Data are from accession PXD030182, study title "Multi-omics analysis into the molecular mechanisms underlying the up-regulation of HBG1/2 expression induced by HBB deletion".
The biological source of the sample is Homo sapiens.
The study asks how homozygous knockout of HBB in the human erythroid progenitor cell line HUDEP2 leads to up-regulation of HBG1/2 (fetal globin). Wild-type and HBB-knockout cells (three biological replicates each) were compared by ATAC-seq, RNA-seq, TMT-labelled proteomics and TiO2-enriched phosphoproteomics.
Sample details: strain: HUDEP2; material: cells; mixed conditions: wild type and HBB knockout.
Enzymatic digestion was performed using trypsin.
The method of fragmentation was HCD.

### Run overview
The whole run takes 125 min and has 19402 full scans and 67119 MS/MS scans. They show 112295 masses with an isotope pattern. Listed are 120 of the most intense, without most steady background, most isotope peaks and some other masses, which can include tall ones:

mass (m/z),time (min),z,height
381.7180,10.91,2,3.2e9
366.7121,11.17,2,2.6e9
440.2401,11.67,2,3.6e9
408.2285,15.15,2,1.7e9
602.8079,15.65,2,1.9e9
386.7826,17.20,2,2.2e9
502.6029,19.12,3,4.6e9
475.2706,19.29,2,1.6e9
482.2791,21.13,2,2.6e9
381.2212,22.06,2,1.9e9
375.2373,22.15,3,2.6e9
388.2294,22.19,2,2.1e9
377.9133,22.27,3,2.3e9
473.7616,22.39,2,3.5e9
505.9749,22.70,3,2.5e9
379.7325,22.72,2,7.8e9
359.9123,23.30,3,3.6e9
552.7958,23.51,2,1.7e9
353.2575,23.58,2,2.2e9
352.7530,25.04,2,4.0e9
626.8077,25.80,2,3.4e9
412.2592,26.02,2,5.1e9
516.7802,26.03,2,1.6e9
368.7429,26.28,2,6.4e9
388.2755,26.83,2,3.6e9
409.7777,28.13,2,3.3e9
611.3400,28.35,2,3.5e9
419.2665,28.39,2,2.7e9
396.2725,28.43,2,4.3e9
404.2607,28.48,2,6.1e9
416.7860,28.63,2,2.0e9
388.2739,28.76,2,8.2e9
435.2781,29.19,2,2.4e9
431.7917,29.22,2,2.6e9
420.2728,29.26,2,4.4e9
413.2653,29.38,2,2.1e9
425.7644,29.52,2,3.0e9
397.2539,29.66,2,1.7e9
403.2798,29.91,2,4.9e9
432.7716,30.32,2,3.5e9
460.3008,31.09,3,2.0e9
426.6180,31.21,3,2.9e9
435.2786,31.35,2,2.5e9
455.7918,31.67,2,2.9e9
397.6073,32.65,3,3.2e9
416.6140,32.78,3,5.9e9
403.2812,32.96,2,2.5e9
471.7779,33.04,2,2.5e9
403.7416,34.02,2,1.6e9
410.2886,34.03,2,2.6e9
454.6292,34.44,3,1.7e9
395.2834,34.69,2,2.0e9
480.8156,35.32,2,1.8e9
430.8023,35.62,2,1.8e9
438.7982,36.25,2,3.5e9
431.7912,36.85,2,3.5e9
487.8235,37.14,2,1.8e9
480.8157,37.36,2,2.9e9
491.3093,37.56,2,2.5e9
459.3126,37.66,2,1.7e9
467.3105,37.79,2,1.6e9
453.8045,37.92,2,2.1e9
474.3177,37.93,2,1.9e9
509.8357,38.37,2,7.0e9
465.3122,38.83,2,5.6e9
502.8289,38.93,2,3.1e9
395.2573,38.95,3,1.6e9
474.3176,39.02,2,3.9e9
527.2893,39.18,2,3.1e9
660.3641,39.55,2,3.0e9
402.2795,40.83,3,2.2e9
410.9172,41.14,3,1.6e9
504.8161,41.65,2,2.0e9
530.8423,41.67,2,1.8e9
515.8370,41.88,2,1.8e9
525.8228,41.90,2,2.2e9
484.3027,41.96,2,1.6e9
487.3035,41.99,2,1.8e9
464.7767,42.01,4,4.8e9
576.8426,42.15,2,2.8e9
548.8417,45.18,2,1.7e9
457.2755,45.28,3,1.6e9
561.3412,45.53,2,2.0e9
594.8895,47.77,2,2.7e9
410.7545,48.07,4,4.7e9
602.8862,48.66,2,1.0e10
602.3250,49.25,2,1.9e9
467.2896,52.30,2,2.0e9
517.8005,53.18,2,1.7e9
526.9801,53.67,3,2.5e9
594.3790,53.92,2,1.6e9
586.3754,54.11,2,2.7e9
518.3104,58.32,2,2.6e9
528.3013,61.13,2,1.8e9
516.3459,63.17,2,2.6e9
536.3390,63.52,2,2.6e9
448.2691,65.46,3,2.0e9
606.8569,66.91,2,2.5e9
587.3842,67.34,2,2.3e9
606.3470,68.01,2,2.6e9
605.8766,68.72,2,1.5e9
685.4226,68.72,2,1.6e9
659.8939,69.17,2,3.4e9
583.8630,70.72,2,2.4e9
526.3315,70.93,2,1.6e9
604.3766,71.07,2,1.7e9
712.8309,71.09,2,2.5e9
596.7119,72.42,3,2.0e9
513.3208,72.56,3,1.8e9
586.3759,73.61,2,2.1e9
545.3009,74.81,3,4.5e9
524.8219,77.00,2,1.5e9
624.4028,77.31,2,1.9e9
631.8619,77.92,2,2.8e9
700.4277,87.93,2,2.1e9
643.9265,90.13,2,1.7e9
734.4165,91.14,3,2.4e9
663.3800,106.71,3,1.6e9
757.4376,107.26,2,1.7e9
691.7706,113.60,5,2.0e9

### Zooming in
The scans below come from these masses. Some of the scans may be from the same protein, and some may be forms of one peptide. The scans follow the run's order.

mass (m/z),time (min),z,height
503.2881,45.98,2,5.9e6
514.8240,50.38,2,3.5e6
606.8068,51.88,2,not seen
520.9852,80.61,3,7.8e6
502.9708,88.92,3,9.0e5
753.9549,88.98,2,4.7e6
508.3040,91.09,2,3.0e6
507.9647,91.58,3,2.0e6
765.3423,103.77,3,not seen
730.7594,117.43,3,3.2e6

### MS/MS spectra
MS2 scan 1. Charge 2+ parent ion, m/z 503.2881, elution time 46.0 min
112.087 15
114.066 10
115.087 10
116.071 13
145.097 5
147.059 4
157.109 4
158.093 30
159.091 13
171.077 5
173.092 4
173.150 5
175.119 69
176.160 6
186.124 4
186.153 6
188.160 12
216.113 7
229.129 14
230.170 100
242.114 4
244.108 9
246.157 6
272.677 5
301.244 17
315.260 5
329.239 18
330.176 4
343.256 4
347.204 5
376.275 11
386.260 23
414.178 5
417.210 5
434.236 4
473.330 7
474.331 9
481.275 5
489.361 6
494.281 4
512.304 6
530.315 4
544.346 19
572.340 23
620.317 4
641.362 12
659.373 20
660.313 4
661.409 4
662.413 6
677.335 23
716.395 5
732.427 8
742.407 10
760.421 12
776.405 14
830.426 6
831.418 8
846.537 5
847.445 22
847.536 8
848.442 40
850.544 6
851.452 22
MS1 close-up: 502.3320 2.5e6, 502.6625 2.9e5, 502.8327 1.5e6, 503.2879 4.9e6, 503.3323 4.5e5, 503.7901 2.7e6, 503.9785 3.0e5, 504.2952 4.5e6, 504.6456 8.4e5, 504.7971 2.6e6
First choice: [TMT6plex]-VGWSTAR
Match confidence: firm
Fragment assignments: 175.119: y1, 246.157: y2, 347.204: y3, 434.236: y4, 620.317: y5, 677.335: y6, 329.239: b1, 386.260: b2, 572.340: b3, 659.373: b4, 760.421: b5, 157.109: y1-H2O, 158.093: y1-NH3, 229.129: y2-NH3, 330.176: y3-NH3, 417.210: y4-NH3, 660.313: y6-NH3, 641.362: b4-H2O, 742.407: b5-H2O, 301.244: a1, 544.346: a3, 732.427: a5, 494.281: precursor-H2O++, 145.097: int. TA-CO, 173.092: int. TA, 216.113: int. GW-CO, 244.108: int. GW, 112.087: imm(R-NH3), 159.091: imm(W), 230.170: intact tag

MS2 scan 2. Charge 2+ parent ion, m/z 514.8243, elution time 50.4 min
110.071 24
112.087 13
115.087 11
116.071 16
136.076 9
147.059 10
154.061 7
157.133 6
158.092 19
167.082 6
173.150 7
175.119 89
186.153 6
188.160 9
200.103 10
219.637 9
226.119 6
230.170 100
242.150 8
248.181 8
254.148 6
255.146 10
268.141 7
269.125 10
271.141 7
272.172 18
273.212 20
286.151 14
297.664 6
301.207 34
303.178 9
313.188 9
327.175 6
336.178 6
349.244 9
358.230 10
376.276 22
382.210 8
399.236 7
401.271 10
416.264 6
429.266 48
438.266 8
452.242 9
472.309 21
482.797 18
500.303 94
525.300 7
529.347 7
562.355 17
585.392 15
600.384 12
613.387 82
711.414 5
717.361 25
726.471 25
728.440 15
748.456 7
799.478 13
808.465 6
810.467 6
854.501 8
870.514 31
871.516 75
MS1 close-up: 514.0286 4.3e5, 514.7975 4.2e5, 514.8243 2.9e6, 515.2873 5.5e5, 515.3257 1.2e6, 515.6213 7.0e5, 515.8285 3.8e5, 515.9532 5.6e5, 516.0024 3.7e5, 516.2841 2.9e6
First choice: [TMT6plex]-AQALLQR
Match confidence: firm
Fragment assignments: 175.119: y1, 303.178: y2, 416.264: y3, 529.347: y4, 600.384: y5, 728.440: y6, 301.207: b1, 429.266: b2, 500.303: b3, 613.387: b4, 726.471: b5, 158.092: y1-NH3, 286.151: y2-NH3, 399.236: y3-NH3, 711.414: y6-NH3, 273.212: a1, 401.271: a2, 472.309: a3, 585.392: a4, 200.103: int. QA, 242.150: int. LQ, 313.188: int. QAL, 112.087: imm(R-NH3), 230.170: intact tag

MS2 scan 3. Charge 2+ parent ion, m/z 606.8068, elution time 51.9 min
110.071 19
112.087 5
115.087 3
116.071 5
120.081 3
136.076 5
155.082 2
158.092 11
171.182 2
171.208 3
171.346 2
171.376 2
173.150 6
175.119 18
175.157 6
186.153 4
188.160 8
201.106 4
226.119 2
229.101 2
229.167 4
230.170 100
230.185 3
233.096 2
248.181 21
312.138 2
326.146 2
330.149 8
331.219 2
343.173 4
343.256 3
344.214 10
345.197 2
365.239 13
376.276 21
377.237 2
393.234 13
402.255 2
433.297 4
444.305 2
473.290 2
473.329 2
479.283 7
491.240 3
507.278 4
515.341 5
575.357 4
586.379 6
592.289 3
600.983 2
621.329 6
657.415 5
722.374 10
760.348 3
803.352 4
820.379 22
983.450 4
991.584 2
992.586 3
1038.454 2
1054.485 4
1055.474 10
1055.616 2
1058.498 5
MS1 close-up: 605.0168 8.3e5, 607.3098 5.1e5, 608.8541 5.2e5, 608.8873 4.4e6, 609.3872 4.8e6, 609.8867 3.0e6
First choice: [TMT6plex]-YPMTMQGR
Match confidence: good
Fragment assignments: 175.119: y1, 491.240: y4, 592.289: y5, 820.379: y7, 393.234: b1, 621.329: b3, 722.374: b4, 158.092: y1-NH3, 343.173: y3-NH3, 803.352: y7-NH3, 365.239: a1, 312.138: int. PMT-H2O, 330.149: int. PMT, 112.087: imm(R-NH3), 136.076: imm(Y), 230.170: intact tag

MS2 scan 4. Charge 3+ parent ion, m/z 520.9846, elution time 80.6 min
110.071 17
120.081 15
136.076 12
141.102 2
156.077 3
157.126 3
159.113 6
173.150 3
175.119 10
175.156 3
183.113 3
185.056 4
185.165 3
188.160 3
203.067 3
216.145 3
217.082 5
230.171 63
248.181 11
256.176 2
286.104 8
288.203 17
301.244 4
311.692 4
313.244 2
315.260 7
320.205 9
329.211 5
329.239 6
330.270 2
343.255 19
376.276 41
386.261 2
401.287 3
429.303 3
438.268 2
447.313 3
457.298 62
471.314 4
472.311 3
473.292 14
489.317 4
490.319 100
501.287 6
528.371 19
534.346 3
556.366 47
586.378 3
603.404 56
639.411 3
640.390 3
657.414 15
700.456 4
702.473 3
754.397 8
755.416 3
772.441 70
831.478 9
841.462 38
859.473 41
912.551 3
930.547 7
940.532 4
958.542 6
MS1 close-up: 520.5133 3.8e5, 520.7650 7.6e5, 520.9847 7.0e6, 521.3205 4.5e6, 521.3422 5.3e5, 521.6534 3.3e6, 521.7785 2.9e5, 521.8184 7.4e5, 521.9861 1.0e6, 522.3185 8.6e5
First choice: [TMT6plex]-LNVTDSVINK[TMT6plex]
Match confidence: firm
Fragment assignments: 376.276: y1, 490.319: y2, 603.404: y3, 702.473: y4, 343.255: b1, 457.298: b2, 556.366: b3, 657.414: b4, 772.441: b5, 859.473: b6, 958.542: b7, 472.311: y2-H2O, 473.292: y2-NH3, 586.378: y3-NH3, 640.390: b4-NH3, 755.416: b5-NH3, 841.462: b6-H2O, 940.532: b7-H2O, 315.260: a1, 429.303: a2, 528.371: a3, 831.478: a6, 930.547: a7, 185.056: int. DS-H2O, 203.067: int. DS, 217.082: int. TD, 230.171: intact tag

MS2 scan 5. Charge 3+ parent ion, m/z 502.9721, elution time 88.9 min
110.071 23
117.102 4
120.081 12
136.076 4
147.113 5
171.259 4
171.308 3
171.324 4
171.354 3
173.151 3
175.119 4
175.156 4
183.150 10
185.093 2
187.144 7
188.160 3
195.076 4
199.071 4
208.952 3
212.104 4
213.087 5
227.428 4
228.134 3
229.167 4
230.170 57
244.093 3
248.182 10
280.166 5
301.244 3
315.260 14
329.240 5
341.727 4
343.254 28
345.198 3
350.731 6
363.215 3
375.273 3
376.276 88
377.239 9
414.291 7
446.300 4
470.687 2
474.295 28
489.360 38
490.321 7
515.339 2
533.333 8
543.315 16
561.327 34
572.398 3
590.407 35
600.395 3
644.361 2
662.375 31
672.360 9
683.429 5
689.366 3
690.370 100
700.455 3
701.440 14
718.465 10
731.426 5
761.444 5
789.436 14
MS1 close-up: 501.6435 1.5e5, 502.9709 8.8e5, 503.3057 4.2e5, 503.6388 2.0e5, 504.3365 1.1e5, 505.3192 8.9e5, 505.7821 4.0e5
First choice: [TMT6plex]-LMSEVQTLK[TMT6plex]
Match confidence: firm
Fragment assignments: 376.276: y1, 489.360: y2, 590.407: y3, 718.465: y4, 343.254: b1, 474.295: b2, 561.327: b3, 690.370: b4, 789.436: b5, 572.398: y3-H2O, 700.455: y4-H2O, 701.440: y4-NH3, 350.731: y4-H2O++, 543.315: b3-H2O, 672.360: b4-H2O, 315.260: a1, 446.300: a2, 533.333: a3, 662.375: a4, 761.444: a5, 228.134: int. VQ, 230.170: intact tag

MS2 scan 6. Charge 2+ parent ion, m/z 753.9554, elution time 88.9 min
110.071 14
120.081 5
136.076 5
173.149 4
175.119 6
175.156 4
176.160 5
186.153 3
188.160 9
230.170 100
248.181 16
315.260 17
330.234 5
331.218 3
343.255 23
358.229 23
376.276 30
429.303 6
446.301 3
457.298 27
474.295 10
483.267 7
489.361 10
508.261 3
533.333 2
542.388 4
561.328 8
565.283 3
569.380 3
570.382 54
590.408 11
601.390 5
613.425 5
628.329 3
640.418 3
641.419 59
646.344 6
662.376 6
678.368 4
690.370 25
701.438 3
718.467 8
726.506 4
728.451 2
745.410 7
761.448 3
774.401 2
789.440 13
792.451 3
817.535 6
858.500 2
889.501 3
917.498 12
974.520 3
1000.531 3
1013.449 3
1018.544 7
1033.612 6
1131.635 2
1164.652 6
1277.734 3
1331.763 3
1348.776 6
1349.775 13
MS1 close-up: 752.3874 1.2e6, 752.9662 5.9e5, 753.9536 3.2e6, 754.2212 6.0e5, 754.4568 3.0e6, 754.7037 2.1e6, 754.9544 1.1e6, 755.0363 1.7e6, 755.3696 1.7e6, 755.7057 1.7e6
Same neutral mass as scan 5, in a different charge state and at about the same time. Recurring here: that scan's b2, b3, b4, b5, y1, y2, y3 and y4.
First choice: [TMT6plex]-LMSEVQTLK[TMT6plex]
Match confidence: firm
Fragment assignments: 376.276: y1, 489.361: y2, 590.408: y3, 718.467: y4, 817.535: y5, 1033.612: y7, 1164.652: y8, 343.255: b1, 474.295: b2, 561.328: b3, 690.370: b4, 789.440: b5, 917.498: b6, 1018.544: b7, 1131.635: b8, 701.438: y4-NH3, 1000.531: b7-H2O, 315.260: a1, 446.301: a2, 533.333: a3, 662.376: a4, 761.448: a5, 889.501: a6, 230.170: intact tag
Likely interfering peptide: [TMT6plex]-TPMSVLQQAGGSMM[Oxidation]DGPGPR (3+), giving 175.119: y1, 483.267: y5, 646.344: b4, 745.410: b5, 858.500: b6

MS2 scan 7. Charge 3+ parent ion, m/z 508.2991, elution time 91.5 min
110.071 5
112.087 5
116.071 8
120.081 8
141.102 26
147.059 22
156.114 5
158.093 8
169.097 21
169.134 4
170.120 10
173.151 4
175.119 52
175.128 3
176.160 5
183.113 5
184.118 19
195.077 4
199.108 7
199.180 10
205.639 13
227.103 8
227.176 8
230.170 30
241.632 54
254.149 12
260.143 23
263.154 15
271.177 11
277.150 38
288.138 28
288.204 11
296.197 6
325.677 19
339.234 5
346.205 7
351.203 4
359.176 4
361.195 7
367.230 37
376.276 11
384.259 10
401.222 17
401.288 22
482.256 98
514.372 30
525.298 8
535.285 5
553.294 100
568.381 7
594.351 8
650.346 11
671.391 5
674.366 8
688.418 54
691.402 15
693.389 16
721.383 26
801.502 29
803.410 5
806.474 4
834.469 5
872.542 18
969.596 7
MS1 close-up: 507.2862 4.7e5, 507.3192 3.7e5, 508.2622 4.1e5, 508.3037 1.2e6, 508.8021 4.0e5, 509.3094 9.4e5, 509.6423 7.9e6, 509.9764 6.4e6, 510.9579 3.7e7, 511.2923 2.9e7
First choice: [+229.1629]-HDAPALC[+71.0371]LLLR via the M+1 peak
Match confidence: good
Fragment assignments: 175.119: y1, 288.204: y2, 401.288: y3, 514.372: y4, 688.418: y5, 801.502: y6, 872.542: y7, 969.596: y8, 367.230: b1, 184.118: b1++, 482.256: b2, 241.632: b2++, 553.294: b3, 277.150: b3++, 650.346: b4, 325.677: b4++, 721.383: b5, 361.195: b5++, 834.469: b6, 158.093: y1-NH3, 271.177: y2-NH3, 384.259: y3-NH3, 671.391: y5-NH3, 535.285: b3-H2O, 339.234: a1, 525.298: a3, 693.389: a5, 806.474: a6, 141.102: int. AP-CO, 169.097: int. AP, 199.180: int. LL-CO, 227.176: int. LL, 260.143: int. LC[+71.0371]-CO, 288.138: int. LC[+71.0371], 359.176: int. ALC[+71.0371], 401.222: int. LC[+71.0371]L, 110.071: imm(H), 112.087: imm(R-NH3), 230.170: intact tag

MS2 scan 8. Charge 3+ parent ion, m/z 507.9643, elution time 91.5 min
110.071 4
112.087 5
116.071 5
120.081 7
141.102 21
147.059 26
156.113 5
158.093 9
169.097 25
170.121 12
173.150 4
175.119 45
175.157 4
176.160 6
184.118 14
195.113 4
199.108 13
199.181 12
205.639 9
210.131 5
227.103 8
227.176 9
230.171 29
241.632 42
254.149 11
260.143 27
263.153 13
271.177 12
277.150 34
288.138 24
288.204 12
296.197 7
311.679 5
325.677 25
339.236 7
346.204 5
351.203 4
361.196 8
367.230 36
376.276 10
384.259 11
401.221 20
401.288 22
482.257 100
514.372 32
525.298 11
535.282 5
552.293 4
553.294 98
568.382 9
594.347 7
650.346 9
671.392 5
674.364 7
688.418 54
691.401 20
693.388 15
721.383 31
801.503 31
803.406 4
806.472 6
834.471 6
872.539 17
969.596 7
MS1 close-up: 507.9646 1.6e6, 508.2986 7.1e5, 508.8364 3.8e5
First choice: [+229.1629]-HDAPALC[+71.0371]LLLR
Match confidence: good
Fragment assignments: 175.119: y1, 288.204: y2, 401.288: y3, 514.372: y4, 688.418: y5, 801.503: y6, 872.539: y7, 969.596: y8, 367.230: b1, 184.118: b1++, 482.257: b2, 241.632: b2++, 553.294: b3, 277.150: b3++, 650.346: b4, 325.677: b4++, 721.383: b5, 361.196: b5++, 834.471: b6, 158.093: y1-NH3, 271.177: y2-NH3, 384.259: y3-NH3, 671.392: y5-NH3, 535.282: b3-H2O, 552.293: b8-H2O++, 339.236: a1, 525.298: a3, 693.388: a5, 806.472: a6, 141.102: int. AP-CO, 169.097: int. AP, 199.181: int. LL-CO, 227.176: int. LL, 260.143: int. LC[+71.0371]-CO, 288.138: int. LC[+71.0371], 401.221: int. LC[+71.0371]L, 110.071: imm(H), 112.087: imm(R-NH3), 230.171: intact tag

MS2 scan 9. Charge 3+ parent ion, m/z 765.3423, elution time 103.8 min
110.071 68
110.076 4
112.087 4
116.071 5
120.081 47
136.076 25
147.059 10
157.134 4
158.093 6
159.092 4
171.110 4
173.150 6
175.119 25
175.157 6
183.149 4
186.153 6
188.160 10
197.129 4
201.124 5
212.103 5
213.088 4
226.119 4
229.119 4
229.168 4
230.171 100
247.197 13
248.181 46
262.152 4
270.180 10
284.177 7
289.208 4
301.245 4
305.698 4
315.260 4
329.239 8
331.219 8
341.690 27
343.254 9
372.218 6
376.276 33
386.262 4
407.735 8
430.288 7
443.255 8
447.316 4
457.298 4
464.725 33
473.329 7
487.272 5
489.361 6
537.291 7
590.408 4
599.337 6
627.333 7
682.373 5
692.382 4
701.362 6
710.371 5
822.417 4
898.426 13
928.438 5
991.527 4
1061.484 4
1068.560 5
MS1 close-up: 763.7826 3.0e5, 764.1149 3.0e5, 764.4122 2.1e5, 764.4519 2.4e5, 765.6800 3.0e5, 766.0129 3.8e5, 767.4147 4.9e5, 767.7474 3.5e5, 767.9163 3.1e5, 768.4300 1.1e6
First choice: [+229.1629]-VTHDMDMC[+71.0371]YGMMGSLFR
Match confidence: good
Fragment assignments: 175.119: y1, 710.371: y6, 898.426: y8, 1061.484: y9, 329.239: b1, 430.288: b2, 284.177: b3++, 682.373: b4, 341.690: b4++, 928.438: b6, 464.725: b6++, 158.093: y1-NH3, 301.245: a1, 201.124: int. SL, 110.071: imm(H), 112.087: imm(R-NH3), 120.081: imm(F), 136.076: imm(Y), 230.171: intact tag

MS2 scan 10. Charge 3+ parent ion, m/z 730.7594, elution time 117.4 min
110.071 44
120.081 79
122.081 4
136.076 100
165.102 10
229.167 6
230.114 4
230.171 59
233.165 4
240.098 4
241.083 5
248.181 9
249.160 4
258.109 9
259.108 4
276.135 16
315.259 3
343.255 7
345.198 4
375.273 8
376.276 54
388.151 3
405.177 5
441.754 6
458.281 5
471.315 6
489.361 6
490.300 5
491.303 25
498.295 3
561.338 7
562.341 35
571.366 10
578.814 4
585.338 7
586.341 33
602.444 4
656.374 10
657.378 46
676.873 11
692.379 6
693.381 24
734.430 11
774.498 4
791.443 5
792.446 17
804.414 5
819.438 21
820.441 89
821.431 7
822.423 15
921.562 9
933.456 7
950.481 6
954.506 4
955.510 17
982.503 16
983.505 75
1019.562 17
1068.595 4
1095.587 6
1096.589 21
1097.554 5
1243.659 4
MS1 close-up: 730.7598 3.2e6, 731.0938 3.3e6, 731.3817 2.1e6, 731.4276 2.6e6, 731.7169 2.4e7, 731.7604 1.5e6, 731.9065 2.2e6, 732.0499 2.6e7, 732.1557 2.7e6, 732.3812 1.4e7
First choice: [TMT6plex]-DILYIGDHIFGDILK[TMT6plex]
Match confidence: firm
Fragment assignments: 376.276: y1, 489.361: y2, 602.444: y3, 774.498: y5, 921.562: y6, 345.198: b1, 458.281: b2, 571.366: b3, 734.430: b4, 1019.562: b7, 578.814: b8++, 110.071: imm(H), 120.081: imm(F), 136.076: imm(Y), 230.171: intact tag
Likely interfering peptide: [TMT6plex]-LQDAYYIFQEMADK[TMT6plex] (3+), giving 471.315: b2, 491.303: y2, 562.341: y3, 586.341: b3, 657.378: b4, 693.381: y4, 820.441: b5, 822.423: y5, 950.481: y6, 983.505: b6, 1096.589: b7, 1097.554: y7, 1243.659: b8

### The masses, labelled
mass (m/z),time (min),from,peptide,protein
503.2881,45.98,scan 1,[TMT6plex]-VGWSTAR,TAX1BP1
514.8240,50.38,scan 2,[TMT6plex]-AQALLQR,NFKBIL1
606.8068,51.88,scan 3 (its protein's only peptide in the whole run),[TMT6plex]-YPMTMQGR,ARID1A (rests on one peptide)
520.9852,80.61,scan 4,[TMT6plex]-LNVTDSVINK[TMT6plex],RIOK1
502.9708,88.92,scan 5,[TMT6plex]-LMSEVQTLK[TMT6plex],TAX1BP1
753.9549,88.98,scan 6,[TMT6plex]-LMSEVQTLK[TMT6plex],TAX1BP1
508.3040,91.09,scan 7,[+229.1629]-HDAPALC[+71.0371]LLLR via the M+1 peak,NFKBIL1
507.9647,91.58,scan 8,[+229.1629]-HDAPALC[+71.0371]LLLR,NFKBIL1
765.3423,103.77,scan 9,[+229.1629]-VTHDMDMC[+71.0371]YGMMGSLFR,NT5C2
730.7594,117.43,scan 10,[TMT6plex]-DILYIGDHIFGDILK[TMT6plex],NT5C2 (or a close relative)

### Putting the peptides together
- Scans 1, 5 and 6: 2 peptides of Tax1-binding protein 1 (TAX1BP1, Q86VP1). These scans cover residues 55-61 and 297-305 of its 789 residues.
- Scans 2, 7 and 8: 2 peptides of NF-kappa-B inhibitor-like protein 1 (NFKBIL1, Q9UBC1). These scans cover residues 49-55 and 76-86 of its 381 residues.
- Scans 9 and 10: 2 peptides of Cytosolic purine 5'-nucleotidase (NT5C2, P49902). These scans cover residues 345-359 and 426-442 of its 561 residues. 1 of the peptides could also come from a close relative.